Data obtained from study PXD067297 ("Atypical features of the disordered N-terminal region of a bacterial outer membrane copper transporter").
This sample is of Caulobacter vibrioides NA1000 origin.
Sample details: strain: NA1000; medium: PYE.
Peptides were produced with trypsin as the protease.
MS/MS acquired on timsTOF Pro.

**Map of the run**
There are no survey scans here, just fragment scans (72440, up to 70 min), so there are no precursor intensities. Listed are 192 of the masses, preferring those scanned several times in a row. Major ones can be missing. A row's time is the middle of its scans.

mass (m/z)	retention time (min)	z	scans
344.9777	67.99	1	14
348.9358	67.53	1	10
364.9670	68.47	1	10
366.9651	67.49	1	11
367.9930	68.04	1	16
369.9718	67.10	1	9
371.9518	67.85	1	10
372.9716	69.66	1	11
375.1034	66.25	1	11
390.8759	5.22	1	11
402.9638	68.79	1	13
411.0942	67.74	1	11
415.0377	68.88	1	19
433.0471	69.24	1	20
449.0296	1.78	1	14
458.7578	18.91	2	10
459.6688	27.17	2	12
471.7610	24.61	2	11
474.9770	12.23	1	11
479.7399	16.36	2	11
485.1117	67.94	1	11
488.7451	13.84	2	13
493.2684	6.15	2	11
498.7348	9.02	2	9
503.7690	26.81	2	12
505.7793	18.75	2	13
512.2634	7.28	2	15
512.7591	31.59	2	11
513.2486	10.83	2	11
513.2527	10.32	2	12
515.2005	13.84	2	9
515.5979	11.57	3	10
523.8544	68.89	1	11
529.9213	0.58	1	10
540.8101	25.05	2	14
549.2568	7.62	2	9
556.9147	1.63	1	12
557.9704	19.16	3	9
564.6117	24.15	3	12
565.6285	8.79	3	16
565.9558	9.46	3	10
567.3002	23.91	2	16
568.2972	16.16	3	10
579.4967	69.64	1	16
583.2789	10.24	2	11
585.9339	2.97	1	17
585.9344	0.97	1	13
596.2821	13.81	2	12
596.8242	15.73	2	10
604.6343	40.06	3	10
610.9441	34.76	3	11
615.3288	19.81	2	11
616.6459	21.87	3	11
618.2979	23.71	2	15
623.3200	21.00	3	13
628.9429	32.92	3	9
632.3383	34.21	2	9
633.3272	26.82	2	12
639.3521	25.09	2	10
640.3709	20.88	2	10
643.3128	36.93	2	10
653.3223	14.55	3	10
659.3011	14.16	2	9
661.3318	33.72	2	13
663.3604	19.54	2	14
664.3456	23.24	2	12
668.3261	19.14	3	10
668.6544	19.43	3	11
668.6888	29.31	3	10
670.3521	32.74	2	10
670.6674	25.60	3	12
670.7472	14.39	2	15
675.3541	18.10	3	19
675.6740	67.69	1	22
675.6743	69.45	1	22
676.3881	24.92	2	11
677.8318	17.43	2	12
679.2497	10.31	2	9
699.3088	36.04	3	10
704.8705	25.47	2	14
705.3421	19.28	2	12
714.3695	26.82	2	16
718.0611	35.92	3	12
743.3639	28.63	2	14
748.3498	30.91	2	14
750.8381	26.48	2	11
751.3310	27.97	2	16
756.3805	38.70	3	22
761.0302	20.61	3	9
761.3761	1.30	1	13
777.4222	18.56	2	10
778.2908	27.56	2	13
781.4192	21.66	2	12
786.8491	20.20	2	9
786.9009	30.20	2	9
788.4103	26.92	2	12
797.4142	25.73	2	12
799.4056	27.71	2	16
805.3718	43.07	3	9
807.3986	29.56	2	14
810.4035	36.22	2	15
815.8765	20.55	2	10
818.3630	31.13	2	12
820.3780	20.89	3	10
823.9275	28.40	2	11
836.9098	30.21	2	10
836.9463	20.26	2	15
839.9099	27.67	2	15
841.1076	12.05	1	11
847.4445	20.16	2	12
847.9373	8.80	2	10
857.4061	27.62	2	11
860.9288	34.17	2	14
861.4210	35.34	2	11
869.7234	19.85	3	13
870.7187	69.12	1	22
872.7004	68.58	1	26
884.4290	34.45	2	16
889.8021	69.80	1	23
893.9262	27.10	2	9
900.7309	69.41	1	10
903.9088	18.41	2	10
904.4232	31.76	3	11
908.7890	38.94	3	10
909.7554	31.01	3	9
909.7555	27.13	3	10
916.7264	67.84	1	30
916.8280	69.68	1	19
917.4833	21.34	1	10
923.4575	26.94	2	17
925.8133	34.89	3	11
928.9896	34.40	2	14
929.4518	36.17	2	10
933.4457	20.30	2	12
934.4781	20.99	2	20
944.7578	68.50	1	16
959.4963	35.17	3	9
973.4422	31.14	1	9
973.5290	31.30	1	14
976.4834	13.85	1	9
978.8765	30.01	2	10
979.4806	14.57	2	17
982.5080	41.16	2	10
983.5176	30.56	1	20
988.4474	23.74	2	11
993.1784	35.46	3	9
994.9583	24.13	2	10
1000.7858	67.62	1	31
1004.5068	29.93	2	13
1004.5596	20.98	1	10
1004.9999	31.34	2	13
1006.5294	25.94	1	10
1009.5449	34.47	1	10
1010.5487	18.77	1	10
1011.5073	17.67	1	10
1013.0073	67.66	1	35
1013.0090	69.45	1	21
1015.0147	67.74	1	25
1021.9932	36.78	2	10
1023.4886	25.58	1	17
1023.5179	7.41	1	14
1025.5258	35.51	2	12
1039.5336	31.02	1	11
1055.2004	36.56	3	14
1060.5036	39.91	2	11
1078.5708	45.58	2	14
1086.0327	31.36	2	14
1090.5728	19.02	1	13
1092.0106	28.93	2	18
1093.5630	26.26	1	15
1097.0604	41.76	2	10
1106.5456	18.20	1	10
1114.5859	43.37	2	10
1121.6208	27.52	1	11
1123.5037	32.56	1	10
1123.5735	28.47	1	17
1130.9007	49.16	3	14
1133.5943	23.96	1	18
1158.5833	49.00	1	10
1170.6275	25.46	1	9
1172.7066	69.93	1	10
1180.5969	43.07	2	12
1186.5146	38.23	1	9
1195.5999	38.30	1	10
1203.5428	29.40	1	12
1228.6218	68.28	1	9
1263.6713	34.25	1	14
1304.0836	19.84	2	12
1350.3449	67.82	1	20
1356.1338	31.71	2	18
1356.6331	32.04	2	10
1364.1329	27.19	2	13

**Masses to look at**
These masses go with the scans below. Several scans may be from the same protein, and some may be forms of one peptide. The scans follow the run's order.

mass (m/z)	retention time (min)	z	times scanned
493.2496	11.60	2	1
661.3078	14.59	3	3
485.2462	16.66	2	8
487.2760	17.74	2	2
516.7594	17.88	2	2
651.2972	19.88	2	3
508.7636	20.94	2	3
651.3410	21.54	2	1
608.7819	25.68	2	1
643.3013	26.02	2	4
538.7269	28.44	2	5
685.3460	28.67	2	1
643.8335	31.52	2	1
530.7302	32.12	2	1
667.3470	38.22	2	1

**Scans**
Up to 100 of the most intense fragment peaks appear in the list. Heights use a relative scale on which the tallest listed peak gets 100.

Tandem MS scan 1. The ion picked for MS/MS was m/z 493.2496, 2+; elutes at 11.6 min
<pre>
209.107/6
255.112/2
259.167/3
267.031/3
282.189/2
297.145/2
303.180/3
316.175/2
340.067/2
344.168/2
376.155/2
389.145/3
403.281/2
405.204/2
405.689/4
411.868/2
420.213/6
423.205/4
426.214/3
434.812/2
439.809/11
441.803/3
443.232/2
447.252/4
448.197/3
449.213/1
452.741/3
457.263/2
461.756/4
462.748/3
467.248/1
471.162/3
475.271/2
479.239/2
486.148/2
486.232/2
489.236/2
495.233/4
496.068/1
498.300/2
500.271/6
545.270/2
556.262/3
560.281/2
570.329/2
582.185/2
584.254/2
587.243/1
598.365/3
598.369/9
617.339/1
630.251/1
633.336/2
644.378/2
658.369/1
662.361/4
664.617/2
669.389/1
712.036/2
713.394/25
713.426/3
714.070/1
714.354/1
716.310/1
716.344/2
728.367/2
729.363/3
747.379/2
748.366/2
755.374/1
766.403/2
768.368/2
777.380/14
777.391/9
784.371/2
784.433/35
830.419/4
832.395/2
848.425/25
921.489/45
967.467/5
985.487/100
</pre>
Top candidate: HADM(ox)LINR
Reliability: fairly confident, 90%
Annotation:
985.487 precursor
784.433 y7-CH4SO
848.425 y7
713.394 y6-CH4SO
777.391 y6
209.107 b2
830.419 y7-H2O
662.361 y5
598.365 y5-CH4SO
471.162 b4
633.336 b6-CH4SO
584.254 b5
747.379 b7-CH4SO
498.300 y4-NH3

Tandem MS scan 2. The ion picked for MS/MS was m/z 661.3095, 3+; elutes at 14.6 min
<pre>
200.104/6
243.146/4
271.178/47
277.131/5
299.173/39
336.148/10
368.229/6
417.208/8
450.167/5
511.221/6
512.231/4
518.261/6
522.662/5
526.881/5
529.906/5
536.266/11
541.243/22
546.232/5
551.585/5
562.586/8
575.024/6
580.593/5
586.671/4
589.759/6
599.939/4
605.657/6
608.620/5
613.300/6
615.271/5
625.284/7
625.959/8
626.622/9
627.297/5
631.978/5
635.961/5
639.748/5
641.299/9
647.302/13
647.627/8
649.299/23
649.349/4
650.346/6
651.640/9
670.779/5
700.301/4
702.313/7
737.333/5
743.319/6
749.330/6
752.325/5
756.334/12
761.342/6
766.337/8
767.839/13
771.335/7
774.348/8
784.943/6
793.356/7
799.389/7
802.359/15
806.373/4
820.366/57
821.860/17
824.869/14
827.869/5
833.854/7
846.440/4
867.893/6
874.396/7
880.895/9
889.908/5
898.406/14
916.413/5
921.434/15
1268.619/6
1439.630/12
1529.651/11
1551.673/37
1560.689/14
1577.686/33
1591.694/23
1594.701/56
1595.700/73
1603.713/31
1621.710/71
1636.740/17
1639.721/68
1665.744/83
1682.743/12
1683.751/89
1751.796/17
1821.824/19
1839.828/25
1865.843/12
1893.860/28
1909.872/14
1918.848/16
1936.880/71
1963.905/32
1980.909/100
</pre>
Top candidate: no peptide assigned

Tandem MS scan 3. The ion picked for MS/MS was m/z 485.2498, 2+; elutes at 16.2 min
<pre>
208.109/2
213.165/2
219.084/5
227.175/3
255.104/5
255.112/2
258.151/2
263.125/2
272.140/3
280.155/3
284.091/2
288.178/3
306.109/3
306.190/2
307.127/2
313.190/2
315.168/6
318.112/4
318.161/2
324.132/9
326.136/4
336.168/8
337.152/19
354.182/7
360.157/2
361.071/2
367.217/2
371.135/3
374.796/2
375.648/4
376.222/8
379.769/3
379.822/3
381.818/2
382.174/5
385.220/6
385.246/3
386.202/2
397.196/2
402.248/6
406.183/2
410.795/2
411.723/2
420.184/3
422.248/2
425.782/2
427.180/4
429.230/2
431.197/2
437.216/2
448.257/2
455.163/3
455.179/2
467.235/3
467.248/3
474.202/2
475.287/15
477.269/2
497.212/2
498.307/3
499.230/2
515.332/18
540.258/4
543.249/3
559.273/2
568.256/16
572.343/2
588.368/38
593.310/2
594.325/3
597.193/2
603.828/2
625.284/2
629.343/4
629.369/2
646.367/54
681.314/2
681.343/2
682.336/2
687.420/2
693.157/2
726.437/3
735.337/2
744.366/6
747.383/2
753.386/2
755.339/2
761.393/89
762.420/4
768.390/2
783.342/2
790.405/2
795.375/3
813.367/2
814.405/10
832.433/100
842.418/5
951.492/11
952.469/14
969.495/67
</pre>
Against scan 1, the neutral mass is about 16.00 Da lighter. Shifted by that mass: that scan's b4 to 455.163, b5 to 568.256, y5 to 646.367, y6 to 761.393, y7 to 832.433.
Top candidate: HADMLINR
Reliability: confident, 99%
Annotation:
832.433 y7
761.393 y6
969.495 precursor
646.367 y5
515.332 y4
568.256 b5
324.132 b3
402.248 y3
744.366 y6-NH3
385.220 y3-NH3
219.084 b4-H2O^2+
540.258 a5
629.343 y5-NH3
318.112 internal-ADM
795.375 b7
498.307 y4-NH3
227.175 internal-LI
272.140 y2-NH3
455.163 b4
431.197 internal-ADML
360.157 internal-DML
681.343 b6

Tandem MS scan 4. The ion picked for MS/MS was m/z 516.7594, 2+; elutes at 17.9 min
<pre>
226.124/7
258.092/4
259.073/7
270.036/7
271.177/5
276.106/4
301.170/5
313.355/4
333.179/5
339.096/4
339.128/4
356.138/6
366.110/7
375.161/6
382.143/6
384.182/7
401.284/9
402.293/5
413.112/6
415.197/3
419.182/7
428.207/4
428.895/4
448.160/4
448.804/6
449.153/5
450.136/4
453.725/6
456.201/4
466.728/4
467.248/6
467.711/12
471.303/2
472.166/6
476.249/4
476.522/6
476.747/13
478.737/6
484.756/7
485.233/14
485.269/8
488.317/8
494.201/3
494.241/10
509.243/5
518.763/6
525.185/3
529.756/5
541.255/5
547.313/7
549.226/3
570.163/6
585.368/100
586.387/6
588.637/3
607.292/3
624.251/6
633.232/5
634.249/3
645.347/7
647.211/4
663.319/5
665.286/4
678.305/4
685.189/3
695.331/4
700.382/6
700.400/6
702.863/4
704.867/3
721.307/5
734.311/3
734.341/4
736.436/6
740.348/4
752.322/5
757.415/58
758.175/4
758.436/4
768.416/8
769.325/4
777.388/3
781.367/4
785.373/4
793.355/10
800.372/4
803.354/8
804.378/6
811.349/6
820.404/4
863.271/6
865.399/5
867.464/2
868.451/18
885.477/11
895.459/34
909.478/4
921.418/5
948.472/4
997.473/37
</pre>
Top candidate: M(ox)QGDPSIIR
Reliability: confident, 99%
Annotation:
585.368 y5
757.415 y7
868.451 y8-NH3
885.477 y8
401.284 y3
488.317 y4
259.073 b2-NH3
700.400 y6
271.177 y2-NH3
276.106 b2
258.092 b2-H2O
867.464 y8-H2O

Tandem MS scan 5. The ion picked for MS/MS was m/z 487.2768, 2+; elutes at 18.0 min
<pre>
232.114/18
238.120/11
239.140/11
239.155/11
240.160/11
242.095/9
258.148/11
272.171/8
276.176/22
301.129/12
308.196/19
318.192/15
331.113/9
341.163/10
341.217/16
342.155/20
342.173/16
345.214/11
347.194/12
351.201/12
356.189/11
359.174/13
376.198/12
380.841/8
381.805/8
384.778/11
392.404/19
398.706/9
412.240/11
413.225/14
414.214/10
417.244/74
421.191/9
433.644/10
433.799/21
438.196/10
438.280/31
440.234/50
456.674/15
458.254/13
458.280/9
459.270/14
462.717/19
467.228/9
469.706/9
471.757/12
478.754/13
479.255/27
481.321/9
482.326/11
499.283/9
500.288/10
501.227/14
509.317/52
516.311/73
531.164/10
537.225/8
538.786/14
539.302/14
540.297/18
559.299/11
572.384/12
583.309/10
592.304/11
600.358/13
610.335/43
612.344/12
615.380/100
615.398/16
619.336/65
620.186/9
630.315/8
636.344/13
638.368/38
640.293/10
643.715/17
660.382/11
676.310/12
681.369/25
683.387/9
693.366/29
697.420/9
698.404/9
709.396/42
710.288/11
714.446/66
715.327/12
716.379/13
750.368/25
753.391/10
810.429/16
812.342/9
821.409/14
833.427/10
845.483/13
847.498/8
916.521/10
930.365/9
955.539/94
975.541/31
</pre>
Top candidate: QMVVVAAQK
Reliability: confident, 99%
Annotation:
615.380 y6
417.244 y4
516.311 y5
714.446 y7
440.234 b4-H2O
610.335 b6-H2O
681.369 b7-H2O
308.196 y6^2+
232.114 a2
810.429 b8-NH3
341.217 internal-VVAA
539.302 b5-H2O
845.483 y8
359.174 b3
258.148 y2-NH3
341.163 b3-H2O
499.283 y5-NH3
242.095 b2-H2O
697.420 y7-NH3

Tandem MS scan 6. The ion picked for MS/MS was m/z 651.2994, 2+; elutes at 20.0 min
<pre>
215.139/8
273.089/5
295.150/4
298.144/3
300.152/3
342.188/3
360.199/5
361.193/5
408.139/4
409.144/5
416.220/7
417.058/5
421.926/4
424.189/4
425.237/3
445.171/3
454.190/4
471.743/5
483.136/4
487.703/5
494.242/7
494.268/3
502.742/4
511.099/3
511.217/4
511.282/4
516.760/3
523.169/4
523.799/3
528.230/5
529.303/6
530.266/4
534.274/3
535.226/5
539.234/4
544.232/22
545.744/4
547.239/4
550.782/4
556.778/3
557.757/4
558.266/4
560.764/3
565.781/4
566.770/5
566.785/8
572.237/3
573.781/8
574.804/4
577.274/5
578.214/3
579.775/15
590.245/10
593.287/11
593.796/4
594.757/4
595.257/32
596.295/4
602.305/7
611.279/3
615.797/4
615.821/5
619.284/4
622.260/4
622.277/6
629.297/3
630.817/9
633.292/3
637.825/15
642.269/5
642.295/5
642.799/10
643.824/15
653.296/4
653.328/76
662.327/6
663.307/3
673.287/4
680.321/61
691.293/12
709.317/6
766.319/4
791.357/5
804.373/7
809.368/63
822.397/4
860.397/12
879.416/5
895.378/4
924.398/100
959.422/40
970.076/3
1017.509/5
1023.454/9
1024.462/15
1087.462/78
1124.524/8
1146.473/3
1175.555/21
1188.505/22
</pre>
Top candidate: ITYDESIGEM(ox)K
Reliability: confident, 99%
Annotation:
924.398 y8
1087.462 y9
809.368 y7
680.321 y6
1188.505 y10
544.232 y9^2+
691.293 b6-H2O
860.397 y8-CH4SO
593.287 y5
642.799 precursor-NH3^2+
215.139 b2
804.373 b7-H2O
662.327 y6-H2O
622.277 b5
709.317 b6
360.199 b3-H2O
879.416 b8
791.357 y7-H2O
642.295 precursor-H2O^2+
535.226 y9-H2O^2+
454.190 y8-NH3^2+
408.139 internal-YDE
822.397 b7
594.757 y10^2+
663.307 y6-NH3

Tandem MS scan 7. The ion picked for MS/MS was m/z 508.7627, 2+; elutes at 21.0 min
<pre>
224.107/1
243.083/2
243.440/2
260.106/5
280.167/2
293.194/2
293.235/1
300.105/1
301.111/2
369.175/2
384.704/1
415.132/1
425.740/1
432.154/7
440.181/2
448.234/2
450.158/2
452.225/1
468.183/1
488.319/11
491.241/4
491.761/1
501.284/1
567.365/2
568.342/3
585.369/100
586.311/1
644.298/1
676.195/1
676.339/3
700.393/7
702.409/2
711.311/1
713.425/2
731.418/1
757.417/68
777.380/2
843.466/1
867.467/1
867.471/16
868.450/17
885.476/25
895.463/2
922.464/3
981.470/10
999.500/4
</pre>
Against scan 4, the neutral mass is about 15.99 Da lighter. Shared peaks include scan 4's y4, y5, y6, y7 and y8. Moved by the same mass: that scan's b2 to 260.106.
Top candidate: MQGDPSIIR
Reliability: confident, 99%
Annotation:
585.369 y5
757.417 y7
885.476 y8
868.450 y8-NH3
488.319 y4
700.393 y6
432.154 b4
260.106 b2
568.342 y5-NH3
293.194 y5^2+
301.111 internal-QGD
243.083 b2-NH3
567.365 y5-H2O
711.311 b7-H2O
415.132 b4-NH3
867.467 y8-H2O
300.105 b3-NH3

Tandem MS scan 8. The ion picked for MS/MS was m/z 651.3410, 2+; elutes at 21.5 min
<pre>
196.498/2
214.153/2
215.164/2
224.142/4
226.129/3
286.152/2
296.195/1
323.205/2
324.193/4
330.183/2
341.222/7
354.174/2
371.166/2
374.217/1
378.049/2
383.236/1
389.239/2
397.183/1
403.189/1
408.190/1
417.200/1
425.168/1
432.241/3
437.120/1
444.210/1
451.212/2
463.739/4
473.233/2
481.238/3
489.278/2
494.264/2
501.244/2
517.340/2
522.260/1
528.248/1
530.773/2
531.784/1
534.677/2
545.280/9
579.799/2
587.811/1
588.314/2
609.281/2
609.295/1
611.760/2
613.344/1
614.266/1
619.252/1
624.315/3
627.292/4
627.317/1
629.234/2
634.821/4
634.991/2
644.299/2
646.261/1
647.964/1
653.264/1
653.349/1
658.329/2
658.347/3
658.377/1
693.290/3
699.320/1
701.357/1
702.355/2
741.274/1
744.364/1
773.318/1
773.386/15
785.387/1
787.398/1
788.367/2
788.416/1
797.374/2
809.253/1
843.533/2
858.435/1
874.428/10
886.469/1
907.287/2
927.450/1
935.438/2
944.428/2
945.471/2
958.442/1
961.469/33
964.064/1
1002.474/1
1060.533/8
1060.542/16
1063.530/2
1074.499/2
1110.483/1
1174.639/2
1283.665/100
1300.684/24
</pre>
Top candidate: QLVSTDLNGQAR
Reliability: confident, 99%
Annotation:
961.469 y9
1060.542 y10
773.386 y7
874.428 y8
545.280 y5
341.222 b3
324.193 b3-NH3
627.292 b6-NH3
224.142 b2-H2O
481.238 y9^2+
323.205 b3-H2O
371.166 internal-NGQA
530.773 y10^2+
214.153 a2
417.200 internal-STDL
522.260 y10-NH3^2+
374.217 y3
444.210 internal-TDLN
528.248 y5-NH3

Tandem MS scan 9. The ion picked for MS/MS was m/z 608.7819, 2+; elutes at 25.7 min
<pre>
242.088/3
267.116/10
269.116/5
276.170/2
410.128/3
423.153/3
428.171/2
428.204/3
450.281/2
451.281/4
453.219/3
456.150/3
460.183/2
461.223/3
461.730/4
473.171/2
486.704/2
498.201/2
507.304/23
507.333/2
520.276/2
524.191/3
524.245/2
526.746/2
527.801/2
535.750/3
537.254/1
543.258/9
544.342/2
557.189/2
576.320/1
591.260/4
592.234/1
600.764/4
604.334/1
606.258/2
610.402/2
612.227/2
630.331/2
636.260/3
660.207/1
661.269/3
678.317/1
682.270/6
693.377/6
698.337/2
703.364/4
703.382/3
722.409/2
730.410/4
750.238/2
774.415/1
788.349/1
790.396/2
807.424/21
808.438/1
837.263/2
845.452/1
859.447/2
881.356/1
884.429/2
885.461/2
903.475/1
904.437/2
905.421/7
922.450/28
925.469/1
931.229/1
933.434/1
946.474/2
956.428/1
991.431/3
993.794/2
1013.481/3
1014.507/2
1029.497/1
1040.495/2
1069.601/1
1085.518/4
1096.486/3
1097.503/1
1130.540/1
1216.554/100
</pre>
Top candidate: MYDNWGFKR
Reliability: confident, 99%
Annotation:
1216.554 precursor
922.450 y7
507.304 y4
807.424 y6
267.116 a2
543.258 y8^2+
905.421 y7-NH3
693.377 y5
461.730 y7^2+
1085.518 y8
453.219 y7-NH3^2+
524.191 b4
904.437 y7-H2O
450.281 y3
790.396 y6-NH3

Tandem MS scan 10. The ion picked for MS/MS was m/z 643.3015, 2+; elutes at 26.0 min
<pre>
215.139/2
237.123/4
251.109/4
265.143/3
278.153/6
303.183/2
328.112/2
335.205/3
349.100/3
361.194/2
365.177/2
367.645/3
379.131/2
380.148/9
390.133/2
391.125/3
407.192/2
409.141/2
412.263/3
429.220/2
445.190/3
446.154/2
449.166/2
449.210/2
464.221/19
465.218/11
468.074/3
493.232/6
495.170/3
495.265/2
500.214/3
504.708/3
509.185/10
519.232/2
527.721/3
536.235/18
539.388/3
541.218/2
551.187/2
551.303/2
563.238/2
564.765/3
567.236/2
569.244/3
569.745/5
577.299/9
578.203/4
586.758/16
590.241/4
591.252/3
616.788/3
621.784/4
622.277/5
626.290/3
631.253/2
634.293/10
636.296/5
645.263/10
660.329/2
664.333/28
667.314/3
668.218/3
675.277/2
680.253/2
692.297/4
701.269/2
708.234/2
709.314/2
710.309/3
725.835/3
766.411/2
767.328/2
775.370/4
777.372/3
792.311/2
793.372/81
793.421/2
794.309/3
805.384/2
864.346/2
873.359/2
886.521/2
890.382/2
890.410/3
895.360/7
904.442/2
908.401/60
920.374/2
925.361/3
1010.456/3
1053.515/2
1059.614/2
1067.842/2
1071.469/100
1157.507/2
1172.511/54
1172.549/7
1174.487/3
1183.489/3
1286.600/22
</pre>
Relative to scan 6, the neutral mass is about 16.00 Da lighter. Shared peaks include scan 6's b2 and b5. Shifted by that mass: scan 6's y5 to 577.299, y6 to 664.333, y7 to 793.372, y8 to 908.401, y9 to 1071.469.
Top candidate: ITYDESIGEMK
Reliability: confident, 99%
Annotation:
1071.469 y9
793.372 y7
908.401 y8
1172.511 y10
664.333 y6
464.221 y4
536.235 y9^2+
586.758 y10^2+
634.293 precursor-H2O^2+
509.185 internal-TYDE
577.299 y5
493.232 b4
278.153 y2
622.277 b5
775.370 y7-H2O
495.170 internal-YDES
527.721 y9-NH3^2+
445.190 internal-DESI
215.139 b2
890.382 y8-H2O
407.192 y3

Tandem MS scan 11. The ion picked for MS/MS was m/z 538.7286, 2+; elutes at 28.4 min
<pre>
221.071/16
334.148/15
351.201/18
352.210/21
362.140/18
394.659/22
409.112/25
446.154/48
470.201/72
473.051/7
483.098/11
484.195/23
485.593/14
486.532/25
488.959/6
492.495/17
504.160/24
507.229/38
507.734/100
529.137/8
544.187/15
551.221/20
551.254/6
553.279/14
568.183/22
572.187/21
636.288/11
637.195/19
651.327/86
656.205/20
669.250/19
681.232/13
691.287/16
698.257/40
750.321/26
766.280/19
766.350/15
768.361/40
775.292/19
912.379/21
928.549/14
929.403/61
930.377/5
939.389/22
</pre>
Top candidate: M(ox)YDNWGFK
Reliability: confident, 98%
Annotation:
651.327 y5
929.403 y7
912.379 y7-NH3
351.201 y3
766.350 y6

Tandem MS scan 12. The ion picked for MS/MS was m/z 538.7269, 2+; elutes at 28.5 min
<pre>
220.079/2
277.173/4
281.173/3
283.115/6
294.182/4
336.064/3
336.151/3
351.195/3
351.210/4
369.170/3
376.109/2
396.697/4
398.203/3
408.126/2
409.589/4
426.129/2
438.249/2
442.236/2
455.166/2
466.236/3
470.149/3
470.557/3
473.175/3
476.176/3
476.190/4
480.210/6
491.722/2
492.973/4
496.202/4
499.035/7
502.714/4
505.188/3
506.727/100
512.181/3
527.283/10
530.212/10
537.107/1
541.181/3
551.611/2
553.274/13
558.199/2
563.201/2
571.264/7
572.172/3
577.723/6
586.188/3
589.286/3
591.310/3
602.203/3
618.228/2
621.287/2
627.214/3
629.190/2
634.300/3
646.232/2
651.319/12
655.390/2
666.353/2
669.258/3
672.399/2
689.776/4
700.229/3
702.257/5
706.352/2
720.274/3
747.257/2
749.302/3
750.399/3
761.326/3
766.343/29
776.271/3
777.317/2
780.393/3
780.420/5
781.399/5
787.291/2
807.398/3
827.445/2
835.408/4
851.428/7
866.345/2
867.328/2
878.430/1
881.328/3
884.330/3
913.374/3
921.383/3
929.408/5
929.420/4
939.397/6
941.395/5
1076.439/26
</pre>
Same precursor as scan 11 and at about the same time. The peaks in common include scan 11's y3, y5, y6 and y7.
Top candidate: M(ox)YDNWGFK
Reliability: confident, 98%
Annotation:
506.727 precursor-CH4SO^2+
766.343 y6
651.319 y5
530.212 precursor-NH3^2+
283.115 a2
929.420 y7
351.210 y3
294.182 y2
476.176 b4-CH4SO
634.300 y5-NH3
408.126 b3-H2O
866.345 b7-CH4SO
426.129 b3

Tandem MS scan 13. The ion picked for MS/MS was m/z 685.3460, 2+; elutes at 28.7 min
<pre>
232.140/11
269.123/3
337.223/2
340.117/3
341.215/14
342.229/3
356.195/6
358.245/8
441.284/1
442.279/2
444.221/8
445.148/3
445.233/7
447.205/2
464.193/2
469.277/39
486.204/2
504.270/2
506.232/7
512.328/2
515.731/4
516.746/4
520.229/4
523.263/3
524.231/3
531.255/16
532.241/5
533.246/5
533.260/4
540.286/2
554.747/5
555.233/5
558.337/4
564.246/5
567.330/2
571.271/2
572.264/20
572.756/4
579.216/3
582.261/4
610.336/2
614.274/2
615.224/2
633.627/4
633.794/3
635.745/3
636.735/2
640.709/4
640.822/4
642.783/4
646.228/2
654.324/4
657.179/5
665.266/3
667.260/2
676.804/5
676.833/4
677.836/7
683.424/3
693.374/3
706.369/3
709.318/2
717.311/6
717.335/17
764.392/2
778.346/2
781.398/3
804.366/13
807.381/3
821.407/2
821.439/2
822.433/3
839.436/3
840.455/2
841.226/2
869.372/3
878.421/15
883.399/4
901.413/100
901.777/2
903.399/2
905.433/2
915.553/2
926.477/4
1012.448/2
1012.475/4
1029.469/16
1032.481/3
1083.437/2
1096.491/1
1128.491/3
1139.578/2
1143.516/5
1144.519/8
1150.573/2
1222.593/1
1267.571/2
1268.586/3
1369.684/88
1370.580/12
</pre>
Top candidate: LLNQPSWSPDGR
Reliability: confident, 99%
Annotation:
901.413 y8
1369.684 precursor
469.277 b4
572.264 y10^2+
717.335 y6
531.255 y5
1029.469 y9
341.215 b3
804.366 y7
232.140 y2
444.221 y4
506.232 y9-H2O^2+
356.195 internal-LNQ
1143.516 y10
676.833 precursor-NH3^2+
883.399 y8-H2O
926.477 b8
839.436 b7
1012.448 y9-NH3
821.439 b7-H2O
441.284 a4

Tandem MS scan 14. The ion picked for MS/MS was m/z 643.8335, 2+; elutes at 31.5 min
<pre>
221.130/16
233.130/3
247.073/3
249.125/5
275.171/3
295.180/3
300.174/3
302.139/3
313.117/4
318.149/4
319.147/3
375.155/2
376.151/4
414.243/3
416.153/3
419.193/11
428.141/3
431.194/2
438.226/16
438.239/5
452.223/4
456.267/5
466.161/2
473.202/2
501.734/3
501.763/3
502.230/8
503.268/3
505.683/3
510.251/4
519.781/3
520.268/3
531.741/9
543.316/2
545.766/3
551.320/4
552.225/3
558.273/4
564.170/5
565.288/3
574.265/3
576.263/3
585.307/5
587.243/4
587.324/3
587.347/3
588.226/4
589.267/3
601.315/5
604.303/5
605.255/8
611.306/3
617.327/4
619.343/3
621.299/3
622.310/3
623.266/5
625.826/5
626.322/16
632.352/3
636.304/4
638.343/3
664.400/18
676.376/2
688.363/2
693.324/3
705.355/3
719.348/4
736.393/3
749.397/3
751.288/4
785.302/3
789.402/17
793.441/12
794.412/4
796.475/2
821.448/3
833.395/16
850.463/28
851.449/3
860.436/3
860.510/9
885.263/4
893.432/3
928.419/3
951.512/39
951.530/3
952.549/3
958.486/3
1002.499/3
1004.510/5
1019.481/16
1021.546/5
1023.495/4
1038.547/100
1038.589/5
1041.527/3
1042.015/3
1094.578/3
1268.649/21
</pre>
Top candidate: TFSTGEIIYGAK
Reliability: confident, 99%
Annotation:
1038.547 y10
951.512 y9
850.463 y8
664.400 y6
221.130 a2
793.441 y7
419.193 b4-H2O
605.255 b6-H2O
623.266 b6
249.125 b2
438.239 y4
318.149 b3-H2O
551.320 y5
275.171 y3
519.781 y10^2+

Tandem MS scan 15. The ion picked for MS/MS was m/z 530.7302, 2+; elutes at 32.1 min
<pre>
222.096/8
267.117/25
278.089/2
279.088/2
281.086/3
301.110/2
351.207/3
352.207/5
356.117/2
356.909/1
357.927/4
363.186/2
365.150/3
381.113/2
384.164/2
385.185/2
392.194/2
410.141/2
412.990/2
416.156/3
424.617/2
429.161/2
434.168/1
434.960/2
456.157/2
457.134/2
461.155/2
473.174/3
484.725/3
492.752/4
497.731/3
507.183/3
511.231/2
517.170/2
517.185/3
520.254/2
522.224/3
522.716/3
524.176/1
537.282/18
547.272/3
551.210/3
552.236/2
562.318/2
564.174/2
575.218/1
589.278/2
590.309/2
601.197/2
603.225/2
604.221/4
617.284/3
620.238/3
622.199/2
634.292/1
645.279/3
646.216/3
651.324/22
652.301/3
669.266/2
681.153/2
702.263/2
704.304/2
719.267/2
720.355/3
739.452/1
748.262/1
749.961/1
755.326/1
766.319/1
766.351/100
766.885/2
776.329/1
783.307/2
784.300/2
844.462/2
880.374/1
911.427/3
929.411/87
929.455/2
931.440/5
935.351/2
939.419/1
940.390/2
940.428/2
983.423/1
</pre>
Relative to scan 12, this peptide measures about 15.99 Da lighter. The peaks in common include that scan's y3, y5, y6 and y7. Shifted by that mass: that scan's b3 to 410.141.
Top candidate: MYDNWGFK
Reliability: confident, 99%
Annotation:
766.351 y6
929.411 y7
267.117 a2
651.324 y5
537.282 y4
522.224 precursor-NH3^2+
351.207 y3
416.156 internal-DNW
473.174 internal-DNWG
410.141 b3
520.254 y4-NH3
634.292 y5-NH3
524.176 b4

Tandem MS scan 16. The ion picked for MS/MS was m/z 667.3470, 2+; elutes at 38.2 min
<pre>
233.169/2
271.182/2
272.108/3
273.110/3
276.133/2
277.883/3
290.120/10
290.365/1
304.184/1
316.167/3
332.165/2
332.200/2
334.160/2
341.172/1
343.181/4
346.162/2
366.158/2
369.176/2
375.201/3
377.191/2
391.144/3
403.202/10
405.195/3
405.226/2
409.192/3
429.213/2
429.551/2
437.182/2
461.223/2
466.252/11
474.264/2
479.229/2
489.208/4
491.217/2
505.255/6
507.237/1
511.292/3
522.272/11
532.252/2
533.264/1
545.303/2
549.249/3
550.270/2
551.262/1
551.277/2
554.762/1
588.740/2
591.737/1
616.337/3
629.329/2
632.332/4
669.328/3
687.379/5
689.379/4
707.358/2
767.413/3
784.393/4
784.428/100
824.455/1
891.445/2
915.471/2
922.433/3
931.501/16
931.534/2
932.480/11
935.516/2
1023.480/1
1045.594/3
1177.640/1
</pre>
Top candidate: ASMIFPAAELQR
Reliability: confident, 99%
Annotation:
784.428 y7
931.501 y8
466.252 y8^2+
522.272 a5
403.202 b4
290.120 b3
687.379 y6
616.337 y5
767.413 y7-NH3
316.167 internal-FPA
272.108 b3-H2O
545.303 y4
332.165 internal-SMI
369.176 internal-PAAE
532.252 b5-H2O
479.229 internal-SMIF
550.270 b5

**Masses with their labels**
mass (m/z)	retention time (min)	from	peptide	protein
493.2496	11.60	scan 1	HADM(ox)LINR	Bacterioferritin (A0A0H3CC54)
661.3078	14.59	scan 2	no label	-
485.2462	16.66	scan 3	HADMLINR	Bacterioferritin (A0A0H3CC54)
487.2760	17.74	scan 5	QMVVVAAQK	TolB protein (A0A0H3C2S9)
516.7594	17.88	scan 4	M(ox)QGDPSIIR	Bacterioferritin (A0A0H3CC54)
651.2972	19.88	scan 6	ITYDESIGEM(ox)K	Bacterioferritin (A0A0H3CC54)
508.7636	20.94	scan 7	MQGDPSIIR	Bacterioferritin (A0A0H3CC54)
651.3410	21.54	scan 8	QLVSTDLNGQAR	TolB protein (A0A0H3C2S9)
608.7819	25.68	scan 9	MYDNWGFKR	Bacterioferritin (A0A0H3CC54)
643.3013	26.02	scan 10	ITYDESIGEMK	Bacterioferritin (A0A0H3CC54)
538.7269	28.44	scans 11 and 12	M(ox)YDNWGFK	Bacterioferritin (A0A0H3CC54)
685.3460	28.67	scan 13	LLNQPSWSPDGR	TolB protein (A0A0H3C2S9)
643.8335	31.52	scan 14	TFSTGEIIYGAK	TolB protein (A0A0H3C2S9)
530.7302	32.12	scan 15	MYDNWGFK	Bacterioferritin (A0A0H3CC54)
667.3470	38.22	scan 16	ASMIFPAAELQR	TolB protein (A0A0H3C2S9)

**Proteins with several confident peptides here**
- Scans 1, 3, 4, 6, 7, 9, 10, 11, 12 and 15: 5 peptides of Bacterioferritin (CCNA_03371, A0A0H3CC54). These scans cover residues 1-9, 31-39 and 43-61 of its 159 residues.
- Scans 5, 8, 13, 14 and 16: 5 peptides of TolB protein (CCNA_00115, A0A0H3C2S9). These scans cover residues 152-163, 542-553, 779-790, 799-810 and 851-859 of its 1109 residues.